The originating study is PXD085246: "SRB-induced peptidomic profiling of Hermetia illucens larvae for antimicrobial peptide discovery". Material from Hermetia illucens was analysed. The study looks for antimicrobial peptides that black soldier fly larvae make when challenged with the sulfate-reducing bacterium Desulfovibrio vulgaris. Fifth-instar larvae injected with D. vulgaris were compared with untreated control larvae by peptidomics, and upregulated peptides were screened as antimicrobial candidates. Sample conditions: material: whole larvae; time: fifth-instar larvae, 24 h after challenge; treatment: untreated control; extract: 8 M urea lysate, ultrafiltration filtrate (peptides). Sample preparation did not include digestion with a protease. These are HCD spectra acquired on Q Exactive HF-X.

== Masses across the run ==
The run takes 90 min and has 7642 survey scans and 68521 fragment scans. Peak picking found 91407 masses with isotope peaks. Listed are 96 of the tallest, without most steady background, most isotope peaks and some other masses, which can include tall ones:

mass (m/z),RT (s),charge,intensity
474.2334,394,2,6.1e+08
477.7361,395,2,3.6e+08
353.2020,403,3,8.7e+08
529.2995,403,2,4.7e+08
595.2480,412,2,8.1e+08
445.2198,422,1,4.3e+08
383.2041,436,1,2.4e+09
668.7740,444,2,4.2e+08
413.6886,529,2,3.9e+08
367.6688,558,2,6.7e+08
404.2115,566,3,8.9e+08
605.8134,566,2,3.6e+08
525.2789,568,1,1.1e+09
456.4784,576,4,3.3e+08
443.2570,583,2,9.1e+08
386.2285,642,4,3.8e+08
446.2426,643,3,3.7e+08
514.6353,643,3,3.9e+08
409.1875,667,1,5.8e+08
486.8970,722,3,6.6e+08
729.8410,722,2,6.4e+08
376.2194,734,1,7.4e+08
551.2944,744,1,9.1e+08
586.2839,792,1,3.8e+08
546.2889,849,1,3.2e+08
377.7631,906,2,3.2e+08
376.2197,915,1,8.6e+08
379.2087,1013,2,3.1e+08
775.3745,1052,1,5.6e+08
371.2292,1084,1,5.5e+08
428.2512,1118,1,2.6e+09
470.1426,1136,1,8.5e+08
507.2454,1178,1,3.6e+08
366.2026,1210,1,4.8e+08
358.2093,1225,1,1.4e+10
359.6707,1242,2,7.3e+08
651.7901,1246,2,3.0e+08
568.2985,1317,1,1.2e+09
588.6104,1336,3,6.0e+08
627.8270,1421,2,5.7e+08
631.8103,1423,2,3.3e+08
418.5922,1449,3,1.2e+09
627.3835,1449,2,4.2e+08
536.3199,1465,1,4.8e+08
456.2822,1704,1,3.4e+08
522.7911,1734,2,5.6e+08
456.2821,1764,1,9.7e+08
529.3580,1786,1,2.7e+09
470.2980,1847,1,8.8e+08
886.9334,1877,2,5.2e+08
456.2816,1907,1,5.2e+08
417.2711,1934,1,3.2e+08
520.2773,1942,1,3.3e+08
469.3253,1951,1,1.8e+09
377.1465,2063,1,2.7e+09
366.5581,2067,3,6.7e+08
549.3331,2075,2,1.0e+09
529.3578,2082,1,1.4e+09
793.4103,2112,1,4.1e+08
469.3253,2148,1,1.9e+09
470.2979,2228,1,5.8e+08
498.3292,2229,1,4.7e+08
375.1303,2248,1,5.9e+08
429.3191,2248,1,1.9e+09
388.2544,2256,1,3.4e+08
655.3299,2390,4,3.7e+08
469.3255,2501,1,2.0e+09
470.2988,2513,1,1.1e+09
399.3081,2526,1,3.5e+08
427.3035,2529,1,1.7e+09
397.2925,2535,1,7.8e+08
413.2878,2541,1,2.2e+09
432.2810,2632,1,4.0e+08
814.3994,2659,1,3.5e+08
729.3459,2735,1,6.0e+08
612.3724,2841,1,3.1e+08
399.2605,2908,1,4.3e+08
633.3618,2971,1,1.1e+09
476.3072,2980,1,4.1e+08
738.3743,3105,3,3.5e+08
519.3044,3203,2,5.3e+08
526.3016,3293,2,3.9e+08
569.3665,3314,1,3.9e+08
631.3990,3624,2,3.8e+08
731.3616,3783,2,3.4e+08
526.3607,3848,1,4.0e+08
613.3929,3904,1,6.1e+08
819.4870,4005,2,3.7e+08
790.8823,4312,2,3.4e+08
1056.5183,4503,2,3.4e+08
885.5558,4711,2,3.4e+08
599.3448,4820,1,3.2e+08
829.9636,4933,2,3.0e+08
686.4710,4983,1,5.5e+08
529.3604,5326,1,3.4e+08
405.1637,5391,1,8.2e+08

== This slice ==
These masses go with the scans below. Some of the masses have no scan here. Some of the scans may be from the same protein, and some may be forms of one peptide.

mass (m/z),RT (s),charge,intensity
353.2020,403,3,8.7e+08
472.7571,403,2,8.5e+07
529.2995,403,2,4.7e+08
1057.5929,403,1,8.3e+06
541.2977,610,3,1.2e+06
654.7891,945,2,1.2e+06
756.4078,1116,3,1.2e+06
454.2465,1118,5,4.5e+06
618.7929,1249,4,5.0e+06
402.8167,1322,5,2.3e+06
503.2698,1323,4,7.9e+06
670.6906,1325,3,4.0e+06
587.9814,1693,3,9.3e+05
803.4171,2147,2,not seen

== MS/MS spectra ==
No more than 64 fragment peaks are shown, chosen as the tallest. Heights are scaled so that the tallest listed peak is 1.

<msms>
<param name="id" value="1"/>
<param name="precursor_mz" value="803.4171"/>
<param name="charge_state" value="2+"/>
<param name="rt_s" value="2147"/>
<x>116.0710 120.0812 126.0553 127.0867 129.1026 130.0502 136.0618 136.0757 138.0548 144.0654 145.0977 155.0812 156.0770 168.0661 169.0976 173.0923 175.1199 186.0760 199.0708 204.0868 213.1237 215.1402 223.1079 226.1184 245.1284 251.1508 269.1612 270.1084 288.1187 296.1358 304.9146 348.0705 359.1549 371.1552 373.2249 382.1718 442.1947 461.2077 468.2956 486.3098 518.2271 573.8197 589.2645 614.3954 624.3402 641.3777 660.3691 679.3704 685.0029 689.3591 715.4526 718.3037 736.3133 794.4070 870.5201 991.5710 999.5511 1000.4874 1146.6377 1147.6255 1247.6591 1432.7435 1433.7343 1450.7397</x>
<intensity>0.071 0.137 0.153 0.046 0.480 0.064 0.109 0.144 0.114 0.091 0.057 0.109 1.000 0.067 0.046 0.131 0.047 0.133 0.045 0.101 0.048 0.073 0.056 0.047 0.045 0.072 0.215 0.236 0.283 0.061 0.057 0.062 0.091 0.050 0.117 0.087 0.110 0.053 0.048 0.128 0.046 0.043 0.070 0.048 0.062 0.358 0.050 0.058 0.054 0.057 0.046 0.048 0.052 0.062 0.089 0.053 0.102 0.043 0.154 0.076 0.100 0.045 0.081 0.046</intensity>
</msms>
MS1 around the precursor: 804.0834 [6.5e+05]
Peak assignments: imm. F 120.0812, a2 145.0977, b2-H2O 155.0812, y1 156.0770, b2 173.0923, int PF 245.1284, y2-H2O 251.1508, y2 269.1612, b3-H2O 270.1084, b3 288.1187, b4 359.1549, int KPF 373.2249, b5-H2O 442.1947, int PFKL 486.3098, y9(2+) 573.8197, b6-H2O 589.2645, y10(2+) 624.3402, y5 641.3777, b7-H2O 718.3037, b7 736.3133, precursor-H2O(2+) 794.4070, y7 870.5201, y8 999.5511, y9 1146.6377, y10 1247.6591, b13-H2O 1432.7435, y12 1433.7343, b13 1450.7397
Putative peptide: ATDATFETKPFKLH (confidence 99%)
From: Pyruvate dehydrogenase E1 component subunit alpha (HERILL_LOCUS10491, A0A7R8UVB8)

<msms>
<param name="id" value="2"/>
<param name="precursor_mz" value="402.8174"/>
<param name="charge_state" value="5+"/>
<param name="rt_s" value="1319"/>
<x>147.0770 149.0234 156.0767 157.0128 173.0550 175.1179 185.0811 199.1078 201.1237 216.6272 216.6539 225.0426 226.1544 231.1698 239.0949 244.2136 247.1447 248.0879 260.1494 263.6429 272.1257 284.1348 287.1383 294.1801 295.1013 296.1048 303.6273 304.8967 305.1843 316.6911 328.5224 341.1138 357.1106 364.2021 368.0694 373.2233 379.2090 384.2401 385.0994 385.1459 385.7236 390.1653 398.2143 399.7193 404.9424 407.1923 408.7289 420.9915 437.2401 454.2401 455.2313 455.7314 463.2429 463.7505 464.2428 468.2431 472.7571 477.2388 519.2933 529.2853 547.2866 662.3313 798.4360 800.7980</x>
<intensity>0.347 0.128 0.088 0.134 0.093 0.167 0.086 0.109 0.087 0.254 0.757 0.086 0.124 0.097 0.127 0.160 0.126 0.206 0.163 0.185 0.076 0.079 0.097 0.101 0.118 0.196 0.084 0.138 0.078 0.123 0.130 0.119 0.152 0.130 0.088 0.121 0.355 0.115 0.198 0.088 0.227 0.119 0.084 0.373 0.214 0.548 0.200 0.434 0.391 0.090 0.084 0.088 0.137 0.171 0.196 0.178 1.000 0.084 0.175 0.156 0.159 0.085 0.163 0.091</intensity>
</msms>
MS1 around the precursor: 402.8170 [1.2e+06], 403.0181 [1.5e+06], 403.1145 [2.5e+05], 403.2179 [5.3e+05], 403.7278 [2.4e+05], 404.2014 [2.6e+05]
Peak assignments: y1 147.0770, y2 284.1348, b3-NH3 390.1653, b3 407.1923, y7(2+) 437.2401, y8-H2O(2+) 463.7505, y8-NH3(2+) 464.2428, b8-H2O(2+) 468.2431, y8(2+) 472.7571, b8(2+) 477.2388, int PKGTY 547.2866
Putative peptide: KYDPKGTYIAAFRKSHQ (confidence 90%)
From: Uncharacterized protein (HERILL_LOCUS14391, A0A7R8Z055)

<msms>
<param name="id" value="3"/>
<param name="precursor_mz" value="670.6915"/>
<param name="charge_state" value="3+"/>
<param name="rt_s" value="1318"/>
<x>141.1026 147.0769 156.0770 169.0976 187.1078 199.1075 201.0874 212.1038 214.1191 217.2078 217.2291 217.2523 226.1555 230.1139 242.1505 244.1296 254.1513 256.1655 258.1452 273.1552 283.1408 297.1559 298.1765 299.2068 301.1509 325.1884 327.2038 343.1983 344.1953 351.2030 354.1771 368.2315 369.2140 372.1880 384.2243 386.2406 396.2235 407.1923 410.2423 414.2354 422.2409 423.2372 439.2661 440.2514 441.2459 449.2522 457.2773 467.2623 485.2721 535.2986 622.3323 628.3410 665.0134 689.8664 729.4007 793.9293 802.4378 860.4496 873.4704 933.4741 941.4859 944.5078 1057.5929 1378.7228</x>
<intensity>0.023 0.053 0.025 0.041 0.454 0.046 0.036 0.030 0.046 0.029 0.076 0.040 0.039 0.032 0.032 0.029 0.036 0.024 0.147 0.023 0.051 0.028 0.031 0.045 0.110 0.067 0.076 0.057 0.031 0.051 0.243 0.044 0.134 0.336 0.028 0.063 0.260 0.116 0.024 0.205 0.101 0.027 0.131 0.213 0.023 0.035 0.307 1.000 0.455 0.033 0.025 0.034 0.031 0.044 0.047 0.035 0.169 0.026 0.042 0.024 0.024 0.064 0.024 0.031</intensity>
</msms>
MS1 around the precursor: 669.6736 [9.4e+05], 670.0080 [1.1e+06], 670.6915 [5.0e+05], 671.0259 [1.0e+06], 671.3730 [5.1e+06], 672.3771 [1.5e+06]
Peak assignments: y1 147.0769, b3 407.1923, y14(3+) 535.2986, precursor-NH3(3+) 665.0134, y12(2+) 689.8664, y14-NH3(2+) 793.9293, y6 802.4378, y7 873.4704, y16(2+) 941.4859, y8 944.5078, y9 1057.5929, y12 1378.7228
Putative peptide: KYDPKGTYIAAFRKSHQ (confidence 90%)
From: Uncharacterized protein (HERILL_LOCUS14391, A0A7R8Z055)

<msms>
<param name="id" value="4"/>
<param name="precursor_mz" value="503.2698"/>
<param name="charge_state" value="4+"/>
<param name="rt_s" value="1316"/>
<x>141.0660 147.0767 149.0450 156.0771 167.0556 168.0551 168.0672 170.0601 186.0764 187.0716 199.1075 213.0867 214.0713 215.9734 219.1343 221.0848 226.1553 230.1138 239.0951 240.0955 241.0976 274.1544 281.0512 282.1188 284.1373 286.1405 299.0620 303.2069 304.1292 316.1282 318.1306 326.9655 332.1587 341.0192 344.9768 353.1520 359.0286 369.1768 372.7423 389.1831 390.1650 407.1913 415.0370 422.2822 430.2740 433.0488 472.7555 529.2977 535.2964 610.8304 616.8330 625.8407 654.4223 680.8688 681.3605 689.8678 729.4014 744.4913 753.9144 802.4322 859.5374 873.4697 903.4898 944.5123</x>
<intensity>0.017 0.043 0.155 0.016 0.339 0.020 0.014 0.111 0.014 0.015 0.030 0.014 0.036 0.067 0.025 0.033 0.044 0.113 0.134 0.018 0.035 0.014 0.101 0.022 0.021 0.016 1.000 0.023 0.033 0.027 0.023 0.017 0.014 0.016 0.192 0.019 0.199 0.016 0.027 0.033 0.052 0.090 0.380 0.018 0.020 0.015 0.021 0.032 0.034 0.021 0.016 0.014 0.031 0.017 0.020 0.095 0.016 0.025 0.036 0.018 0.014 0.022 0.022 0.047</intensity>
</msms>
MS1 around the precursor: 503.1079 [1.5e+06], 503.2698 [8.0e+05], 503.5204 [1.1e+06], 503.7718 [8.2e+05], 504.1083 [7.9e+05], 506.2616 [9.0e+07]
Same neutral mass as scan 2, in a different charge state and at about the same time. The peaks in common include scan 2's b3, y1, y2 and y8(2+).
Peak assignments: y1 147.0767, b2-H2O 274.1544, y2 284.1373, y3-H2O 353.1520, b3-H2O 389.1831, b3-NH3 390.1650, b3 407.1913, y8(2+) 472.7555, y9(2+) 529.2977, y14(3+) 535.2964, y10(2+) 610.8304, y12-H2O(2+) 680.8688, y12-NH3(2+) 681.3605, y12(2+) 689.8678, y13(2+) 753.9144, y6 802.4322, y7 873.4697, y8 944.5123
Putative peptide: KYDPKGTYIAAFRKSHQ (confidence 99%)
From: Uncharacterized protein (HERILL_LOCUS14391, A0A7R8Z055)

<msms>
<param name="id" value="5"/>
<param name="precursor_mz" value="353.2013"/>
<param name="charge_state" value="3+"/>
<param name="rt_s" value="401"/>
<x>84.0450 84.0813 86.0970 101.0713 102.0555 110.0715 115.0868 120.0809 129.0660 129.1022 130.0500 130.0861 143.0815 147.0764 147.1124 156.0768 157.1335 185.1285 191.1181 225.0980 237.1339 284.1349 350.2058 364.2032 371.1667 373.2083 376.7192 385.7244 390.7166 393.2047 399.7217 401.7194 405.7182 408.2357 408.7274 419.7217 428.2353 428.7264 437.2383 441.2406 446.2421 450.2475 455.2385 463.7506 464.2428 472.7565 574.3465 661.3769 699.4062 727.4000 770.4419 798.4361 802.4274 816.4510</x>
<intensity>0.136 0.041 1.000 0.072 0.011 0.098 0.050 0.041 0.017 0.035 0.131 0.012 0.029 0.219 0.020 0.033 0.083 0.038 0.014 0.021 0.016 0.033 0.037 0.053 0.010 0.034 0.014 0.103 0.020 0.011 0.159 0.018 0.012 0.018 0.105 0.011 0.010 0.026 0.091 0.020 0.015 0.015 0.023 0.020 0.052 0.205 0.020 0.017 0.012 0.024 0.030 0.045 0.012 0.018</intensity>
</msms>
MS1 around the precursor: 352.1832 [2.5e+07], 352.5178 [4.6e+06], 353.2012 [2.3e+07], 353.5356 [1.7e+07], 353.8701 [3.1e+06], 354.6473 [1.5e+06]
Against scan 4, the neutral mass is about 952.47 Da lighter. Shared peaks include scan 4's y1, y2, y6 and y8(2+).
Peak assignments: imm. Q-NH3 84.0450, imm. K-NH3 84.0813, imm. L/I 86.0970, imm. Q 101.0713, imm. H 110.0715, int AA-CO 115.0868, imm. F 120.0809, y1-H2O 129.0660, y1-NH3 130.0500, int AA 143.0815, y1 147.0764, a2 157.1335, b2 185.1285, int SH 225.0980, y2 284.1349, y3 371.1667, y6-NH3(2+) 393.2047, y6(2+) 401.7194, y7-H2O(2+) 428.2353, y7-NH3(2+) 428.7264, y7(2+) 437.2383, y8-H2O(2+) 463.7506, y8-NH3(2+) 464.2428, y8(2+) 472.7565, y6 802.4274
Putative peptide: IAAFRKSHQ (confidence 99%)
From: Uncharacterized protein (HERILL_LOCUS14391, A0A7R8Z055)

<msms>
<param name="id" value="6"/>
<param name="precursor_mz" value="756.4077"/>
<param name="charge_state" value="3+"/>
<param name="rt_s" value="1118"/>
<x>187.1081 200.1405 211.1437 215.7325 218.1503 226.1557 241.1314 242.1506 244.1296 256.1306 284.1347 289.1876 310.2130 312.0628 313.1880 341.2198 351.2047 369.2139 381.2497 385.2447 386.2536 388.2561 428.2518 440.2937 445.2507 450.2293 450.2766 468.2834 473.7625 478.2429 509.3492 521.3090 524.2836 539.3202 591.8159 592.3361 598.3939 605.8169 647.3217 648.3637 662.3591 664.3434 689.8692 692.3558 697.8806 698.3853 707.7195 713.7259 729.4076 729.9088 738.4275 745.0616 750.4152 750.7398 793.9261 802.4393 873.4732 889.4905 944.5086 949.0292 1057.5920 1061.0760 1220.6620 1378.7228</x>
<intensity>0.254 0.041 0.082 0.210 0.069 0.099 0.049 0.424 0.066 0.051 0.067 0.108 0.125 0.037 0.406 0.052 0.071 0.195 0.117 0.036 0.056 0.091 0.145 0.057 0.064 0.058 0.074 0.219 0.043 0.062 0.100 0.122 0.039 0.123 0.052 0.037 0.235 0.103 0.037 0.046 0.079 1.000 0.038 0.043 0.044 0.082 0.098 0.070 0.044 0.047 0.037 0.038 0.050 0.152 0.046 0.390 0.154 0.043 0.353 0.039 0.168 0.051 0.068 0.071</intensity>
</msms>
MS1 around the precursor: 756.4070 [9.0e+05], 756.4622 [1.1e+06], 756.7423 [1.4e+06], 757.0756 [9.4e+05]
Compared with scan 3, the neutral mass is about 257.15 Da heavier. Recurring here: that scan's y6, y7, y8, y9, y12 and y12(2+). Moved by the same mass: that scan's b3 to 664.3434 (b5 here).
Peak assignments: int PK 226.1557, b2-NH3 241.1314, y2 284.1347, b3 386.2536, b7(2+) 445.2507, b8(2+) 473.7625, b9(2+) 524.2836, b10(2+) 605.8169, b5-NH3 647.3217, b11(2+) 662.3591, b5 664.3434, y12(2+) 689.8692, b12(2+) 697.8806, precursor-H2O(3+) 750.4152, precursor-NH3(3+) 750.7398, y14-NH3(2+) 793.9261, y6 802.4393, y7 873.4732, b7 889.4905, y8 944.5086, b16(2+) 949.0292, y9 1057.5920, b18(2+) 1061.0760, y10 1220.6620, y12 1378.7228
Putative peptide: TRKYDPKGTYIAAFRKSHQ (confidence 99%)
From: Uncharacterized protein (HERILL_LOCUS14391, A0A7R8Z055)

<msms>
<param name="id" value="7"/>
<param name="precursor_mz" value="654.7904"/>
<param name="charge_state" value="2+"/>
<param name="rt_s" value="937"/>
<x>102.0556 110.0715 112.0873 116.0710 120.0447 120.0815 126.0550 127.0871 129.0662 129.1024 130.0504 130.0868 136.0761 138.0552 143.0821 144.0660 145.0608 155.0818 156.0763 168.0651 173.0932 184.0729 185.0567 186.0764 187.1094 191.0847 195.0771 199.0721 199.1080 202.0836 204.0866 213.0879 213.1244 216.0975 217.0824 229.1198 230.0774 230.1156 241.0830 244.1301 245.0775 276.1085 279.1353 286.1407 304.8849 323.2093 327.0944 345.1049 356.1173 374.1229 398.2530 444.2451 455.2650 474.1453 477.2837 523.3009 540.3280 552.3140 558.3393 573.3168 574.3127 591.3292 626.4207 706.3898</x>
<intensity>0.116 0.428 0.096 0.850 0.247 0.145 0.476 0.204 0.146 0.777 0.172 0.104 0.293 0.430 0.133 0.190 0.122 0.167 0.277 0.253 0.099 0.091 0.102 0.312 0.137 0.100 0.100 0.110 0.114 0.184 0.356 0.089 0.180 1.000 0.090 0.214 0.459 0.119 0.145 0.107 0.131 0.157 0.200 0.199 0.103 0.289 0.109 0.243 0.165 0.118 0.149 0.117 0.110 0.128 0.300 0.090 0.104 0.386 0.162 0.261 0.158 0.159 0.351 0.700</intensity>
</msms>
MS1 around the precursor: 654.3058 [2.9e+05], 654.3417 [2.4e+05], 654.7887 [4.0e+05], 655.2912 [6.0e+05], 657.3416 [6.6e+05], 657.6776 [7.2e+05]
Peak assignments: imm. E 102.0556, y1 116.0710, a2 202.0836, y2-NH3 213.0879, b2 230.0774, y2 230.1156, int PPK 323.2093, b3-H2O 327.0944, b3 345.1049, int DEE 374.1229, y4 455.2650, b4 474.1453, int PGPPK 477.2837, y5 552.3140, int PGPPKN 591.3292, y7 706.3898
Putative peptide: NDDEEPGPPKNP (confidence 99%)
From: Uncharacterized protein (HERILL_LOCUS8811, A0A7R8US33)

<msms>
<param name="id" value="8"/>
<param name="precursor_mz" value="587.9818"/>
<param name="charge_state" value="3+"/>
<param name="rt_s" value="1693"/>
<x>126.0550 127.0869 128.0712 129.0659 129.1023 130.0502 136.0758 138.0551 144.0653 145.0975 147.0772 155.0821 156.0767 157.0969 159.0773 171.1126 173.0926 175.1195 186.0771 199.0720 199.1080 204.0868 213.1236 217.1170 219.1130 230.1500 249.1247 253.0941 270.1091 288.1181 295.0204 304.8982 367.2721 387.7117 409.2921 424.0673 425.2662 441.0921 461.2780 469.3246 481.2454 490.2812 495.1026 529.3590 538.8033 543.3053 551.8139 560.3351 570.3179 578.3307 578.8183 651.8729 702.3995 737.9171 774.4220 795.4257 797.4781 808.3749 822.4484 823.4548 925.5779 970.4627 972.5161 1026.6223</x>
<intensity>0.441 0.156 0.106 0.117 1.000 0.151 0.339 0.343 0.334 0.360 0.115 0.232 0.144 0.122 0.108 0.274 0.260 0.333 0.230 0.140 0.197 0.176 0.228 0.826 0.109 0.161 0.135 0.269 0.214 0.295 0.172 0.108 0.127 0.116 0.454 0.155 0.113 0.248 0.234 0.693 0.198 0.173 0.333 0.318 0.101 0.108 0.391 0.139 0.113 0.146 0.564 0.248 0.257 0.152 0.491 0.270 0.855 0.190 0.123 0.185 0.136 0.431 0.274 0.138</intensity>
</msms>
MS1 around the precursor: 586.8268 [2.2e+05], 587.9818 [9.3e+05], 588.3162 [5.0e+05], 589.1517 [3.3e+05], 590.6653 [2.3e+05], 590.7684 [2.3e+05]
Compared with scan 1, this peptide measures about 156.10 Da heavier. Recurring here: that scan's b2 and b3. Moved by the same mass, divided by the ion's charge: that scan's y2 to 425.2662 (y3 here), y5 to 797.4781 (y6 here), y7 to 1026.6223 (y8 here), y9(2+) to 651.8729 (y10(2+) here), y10(2+) to 702.3995 (y11(2+) here).
Peak assignments: a2 145.0975, b2-H2O 155.0821, b2 173.0926, y1 175.1195, b3-H2O 270.1091, b3 288.1181, y3 425.2662, y9(2+) 578.3307, y10(2+) 651.8729, y11(2+) 702.3995, y12(2+) 737.9171, y13(2+) 795.4257, y6 797.4781, y7 925.5779, y8 1026.6223
Putative peptide: ATDATFETKPFKLHR (confidence 99%)
From: Pyruvate dehydrogenase E1 component subunit alpha (HERILL_LOCUS10491, A0A7R8UVB8)

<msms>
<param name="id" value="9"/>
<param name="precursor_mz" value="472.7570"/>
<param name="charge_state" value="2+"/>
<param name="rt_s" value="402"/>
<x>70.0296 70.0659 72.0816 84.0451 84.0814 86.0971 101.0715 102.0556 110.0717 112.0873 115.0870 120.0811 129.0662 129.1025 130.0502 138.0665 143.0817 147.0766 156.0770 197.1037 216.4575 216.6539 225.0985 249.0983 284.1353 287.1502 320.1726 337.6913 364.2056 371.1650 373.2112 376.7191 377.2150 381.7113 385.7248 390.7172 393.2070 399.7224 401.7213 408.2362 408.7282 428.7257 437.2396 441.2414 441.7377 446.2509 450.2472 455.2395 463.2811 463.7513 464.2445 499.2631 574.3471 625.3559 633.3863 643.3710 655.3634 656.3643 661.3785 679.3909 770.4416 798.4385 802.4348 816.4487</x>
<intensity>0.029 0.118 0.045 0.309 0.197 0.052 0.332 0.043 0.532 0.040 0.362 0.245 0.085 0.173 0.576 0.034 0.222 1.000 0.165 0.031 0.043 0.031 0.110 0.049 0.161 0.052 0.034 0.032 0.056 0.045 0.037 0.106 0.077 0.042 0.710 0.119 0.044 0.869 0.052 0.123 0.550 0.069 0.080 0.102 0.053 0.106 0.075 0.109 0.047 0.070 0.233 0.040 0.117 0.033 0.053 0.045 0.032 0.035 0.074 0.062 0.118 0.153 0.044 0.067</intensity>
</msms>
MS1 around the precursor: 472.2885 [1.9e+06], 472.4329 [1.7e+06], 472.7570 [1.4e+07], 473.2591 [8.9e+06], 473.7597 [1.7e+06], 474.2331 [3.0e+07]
Relative to scan 5, this peptide measures about 113.08 Da lighter. Shared peaks include that scan's y1, y2, y3, y6, y6(2+) and y7(2+).
Peak assignments: imm. Q-NH3 84.0451, imm. K-NH3 84.0814, imm. Q 101.0715, imm. H 110.0717, imm. R-NH3 112.0873, a2 115.0870, imm. F 120.0811, y1-H2O 129.0662, y1-NH3 130.0502, b2 143.0817, y1 147.0766, int SH-CO 197.1037, int SH 225.0985, y2 284.1353, y3 371.1650, b7-H2O(2+) 390.7172, y6-NH3(2+) 393.2070, b7(2+) 399.7224, y6(2+) 401.7213, y7-NH3(2+) 428.7257, y7(2+) 437.2396, b4 446.2509, precursor-H2O(2+) 463.7513, precursor-NH3(2+) 464.2445, y4 499.2631, b5 574.3471, a6 633.3863, b6-H2O 643.3710, y5 655.3634, b6 661.3785, a7 770.4416, b7 798.4385, y6 802.4348
Putative peptide: AAFRKSHQ (confidence 99%)
From: Uncharacterized protein (HERILL_LOCUS14391, A0A7R8Z055)

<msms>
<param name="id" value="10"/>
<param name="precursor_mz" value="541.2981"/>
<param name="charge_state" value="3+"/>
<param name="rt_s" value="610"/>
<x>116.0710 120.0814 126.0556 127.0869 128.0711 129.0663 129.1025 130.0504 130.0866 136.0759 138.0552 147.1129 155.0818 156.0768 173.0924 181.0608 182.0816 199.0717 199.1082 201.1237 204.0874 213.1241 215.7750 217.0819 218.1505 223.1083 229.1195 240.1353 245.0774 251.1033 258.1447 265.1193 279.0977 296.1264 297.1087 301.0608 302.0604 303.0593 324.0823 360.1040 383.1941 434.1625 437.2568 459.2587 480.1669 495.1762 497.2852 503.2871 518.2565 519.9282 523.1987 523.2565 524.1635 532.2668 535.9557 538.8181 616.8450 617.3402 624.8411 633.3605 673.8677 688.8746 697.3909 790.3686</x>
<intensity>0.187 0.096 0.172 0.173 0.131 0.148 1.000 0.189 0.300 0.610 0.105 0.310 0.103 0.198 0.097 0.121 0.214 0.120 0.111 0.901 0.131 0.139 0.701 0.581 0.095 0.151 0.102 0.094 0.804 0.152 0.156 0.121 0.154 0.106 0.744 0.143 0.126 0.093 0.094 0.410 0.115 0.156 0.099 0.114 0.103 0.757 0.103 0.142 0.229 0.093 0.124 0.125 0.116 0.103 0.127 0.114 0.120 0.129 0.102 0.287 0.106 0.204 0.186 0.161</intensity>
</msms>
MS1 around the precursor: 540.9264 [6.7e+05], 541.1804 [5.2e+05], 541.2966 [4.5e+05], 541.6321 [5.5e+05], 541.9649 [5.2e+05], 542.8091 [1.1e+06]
Peak assignments: y1-H2O 129.1025, y1-NH3 130.0866, y1 147.1129, a2 201.1237, b2 229.1195, y2-H2O 258.1447, b7-H2O(2+) 437.2568, b8(2+) 503.2871, y5 518.2565, b11(2+) 616.8450, y11-NH3(2+) 624.8411, y11(2+) 633.3605, b12(2+) 673.8677, y12-NH3(2+) 688.8746, y12(2+) 697.3909
Putative peptide: DIQHRKLNVGANEK (confidence 99%)
From: Pyruvate dehydrogenase E1 component subunit alpha (HERILL_LOCUS10491, A0A7R8UVB8)

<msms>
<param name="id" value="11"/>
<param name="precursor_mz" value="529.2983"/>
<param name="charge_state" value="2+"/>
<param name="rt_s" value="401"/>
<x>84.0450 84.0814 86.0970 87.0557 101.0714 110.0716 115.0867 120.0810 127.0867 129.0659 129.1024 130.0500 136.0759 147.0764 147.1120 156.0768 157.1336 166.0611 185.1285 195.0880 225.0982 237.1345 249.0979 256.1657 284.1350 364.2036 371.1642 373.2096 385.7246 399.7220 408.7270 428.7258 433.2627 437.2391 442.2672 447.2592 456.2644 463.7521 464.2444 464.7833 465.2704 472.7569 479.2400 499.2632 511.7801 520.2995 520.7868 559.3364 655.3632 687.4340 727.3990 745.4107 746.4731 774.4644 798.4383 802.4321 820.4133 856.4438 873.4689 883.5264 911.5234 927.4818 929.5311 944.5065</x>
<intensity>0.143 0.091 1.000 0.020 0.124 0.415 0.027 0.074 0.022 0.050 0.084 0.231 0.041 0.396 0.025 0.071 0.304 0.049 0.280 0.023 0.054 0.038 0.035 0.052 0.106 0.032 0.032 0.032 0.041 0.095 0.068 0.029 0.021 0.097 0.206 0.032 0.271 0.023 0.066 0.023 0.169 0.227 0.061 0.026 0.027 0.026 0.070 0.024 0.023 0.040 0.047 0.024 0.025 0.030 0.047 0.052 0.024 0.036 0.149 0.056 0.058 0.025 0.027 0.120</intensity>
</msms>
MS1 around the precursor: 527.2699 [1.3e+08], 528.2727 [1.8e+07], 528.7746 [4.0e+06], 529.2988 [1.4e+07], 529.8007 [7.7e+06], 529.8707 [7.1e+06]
Same neutral mass as scan 5, at another charge and at about the same time. Shared peaks include scan 5's b2, y1, y2, y3, y6, y7(2+) and y8(2+).
Peak assignments: imm. Q-NH3 84.0450, imm. K-NH3 84.0814, imm. L/I 86.0970, imm. Q 101.0714, imm. H 110.0716, imm. F 120.0810, y1-H2O 129.0659, y1-NH3 130.0500, y1 147.0764, a2 157.1336, b2 185.1285, int SH 225.0982, b3 256.1657, y2 284.1350, y3 371.1642, y7-NH3(2+) 428.7258, y7(2+) 437.2391, b8-H2O(2+) 447.2592, b8(2+) 456.2644, y8-H2O(2+) 463.7521, y8-NH3(2+) 464.2444, y8(2+) 472.7569, y4 499.2632, precursor-NH3(2+) 520.7868, b5 559.3364, y5 655.3632, b6 687.4340, b7 774.4644, y6 802.4321, y7-NH3 856.4438, y7 873.4689, a8 883.5264, b8 911.5234, y8-NH3 927.4818, y8 944.5065
Putative peptide: IAAFRKSHQ (confidence 99%)
From: Uncharacterized protein (HERILL_LOCUS14391, A0A7R8Z055)

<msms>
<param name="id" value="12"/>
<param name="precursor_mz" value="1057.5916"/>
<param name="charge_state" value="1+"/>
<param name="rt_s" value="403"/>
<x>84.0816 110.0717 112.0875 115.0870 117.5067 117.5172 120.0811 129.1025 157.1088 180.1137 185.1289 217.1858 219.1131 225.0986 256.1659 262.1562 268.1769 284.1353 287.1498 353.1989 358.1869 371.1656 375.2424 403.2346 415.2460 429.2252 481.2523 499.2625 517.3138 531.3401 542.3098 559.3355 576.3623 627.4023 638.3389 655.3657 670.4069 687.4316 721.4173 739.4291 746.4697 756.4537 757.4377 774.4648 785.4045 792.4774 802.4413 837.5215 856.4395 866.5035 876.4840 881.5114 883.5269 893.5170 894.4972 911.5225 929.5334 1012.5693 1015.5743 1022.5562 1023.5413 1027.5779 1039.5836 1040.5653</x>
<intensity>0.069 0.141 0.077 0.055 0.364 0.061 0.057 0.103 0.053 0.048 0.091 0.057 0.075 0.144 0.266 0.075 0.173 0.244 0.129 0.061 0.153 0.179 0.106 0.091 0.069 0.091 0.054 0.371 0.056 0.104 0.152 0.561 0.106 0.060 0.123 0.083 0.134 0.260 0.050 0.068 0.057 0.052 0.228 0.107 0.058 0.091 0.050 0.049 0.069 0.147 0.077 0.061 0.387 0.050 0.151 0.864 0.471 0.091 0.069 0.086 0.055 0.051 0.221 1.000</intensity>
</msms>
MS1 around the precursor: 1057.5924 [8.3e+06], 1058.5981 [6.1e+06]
Same neutral mass as scan 5, at another charge and at about the same time. The peaks in common include scan 5's b2, y2 and y3.
Peak assignments: imm. K-NH3 84.0816, imm. H 110.0717, imm. R-NH3 112.0875, imm. F 120.0811, b2 185.1289, int AF 219.1131, int SH 225.0986, b3 256.1659, y2 284.1353, y3 371.1656, a4 375.2424, b4 403.2346, y4-H2O 481.2523, y4 499.2625, a5 531.3401, b5-NH3 542.3098, b5 559.3355, y5-NH3 638.3389, y5 655.3657, b6-NH3 670.4069, b6 687.4316, a7 746.4697, b7-H2O 756.4537, b7-NH3 757.4377, b7 774.4648, y6-NH3 785.4045, y7-NH3 856.4395, a8 883.5269, b8-H2O 893.5170, b8-NH3 894.4972, b8 911.5225, precursor-H2O 1039.5836, precursor-NH3 1040.5653
Putative peptide: IAAFRKSHQ (confidence 99%)
From: Uncharacterized protein (HERILL_LOCUS14391, A0A7R8Z055)

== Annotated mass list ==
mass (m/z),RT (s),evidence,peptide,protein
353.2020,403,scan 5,IAAFRKSHQ,Uncharacterized protein (A0A7R8Z055)
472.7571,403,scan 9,AAFRKSHQ,Uncharacterized protein (A0A7R8Z055)
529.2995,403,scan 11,IAAFRKSHQ,Uncharacterized protein (A0A7R8Z055)
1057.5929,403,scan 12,IAAFRKSHQ,Uncharacterized protein (A0A7R8Z055)
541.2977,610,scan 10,DIQHRKLNVGANEK,Pyruvate dehydrogenase E1 component subunit alpha (A0A7R8UVB8)
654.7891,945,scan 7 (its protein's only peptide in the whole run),NDDEEPGPPKNP,Uncharacterized protein (A0A7R8US33) (rests on one peptide)
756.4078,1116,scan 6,TRKYDPKGTYIAAFRKSHQ,Uncharacterized protein (A0A7R8Z055)
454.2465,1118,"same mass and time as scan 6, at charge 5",TRKYDPKGTYIAAFRKSHQ,Uncharacterized protein (A0A7R8Z055)
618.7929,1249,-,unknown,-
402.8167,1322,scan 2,KYDPKGTYIAAFRKSHQ,Uncharacterized protein (A0A7R8Z055)
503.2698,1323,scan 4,KYDPKGTYIAAFRKSHQ,Uncharacterized protein (A0A7R8Z055)
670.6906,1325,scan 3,KYDPKGTYIAAFRKSHQ,Uncharacterized protein (A0A7R8Z055)
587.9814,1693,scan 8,ATDATFETKPFKLHR,Pyruvate dehydrogenase E1 component subunit alpha (A0A7R8UVB8)
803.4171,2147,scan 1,ATDATFETKPFKLH,Pyruvate dehydrogenase E1 component subunit alpha (A0A7R8UVB8)

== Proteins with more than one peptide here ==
- Scans 1, 8 and 10: 3 peptides of Pyruvate dehydrogenase E1 component subunit alpha (HERILL_LOCUS10491, A0A7R8UVB8). These scans cover residues 31-45 and 383-396 of its 396 residues.
- Scans 2, 3, 4, 5, 6, 9, 11 and 12: 4 peptides of Uncharacterized protein (HERILL_LOCUS14391, A0A7R8Z055). These scans cover residues 102-120 of its 120 residues.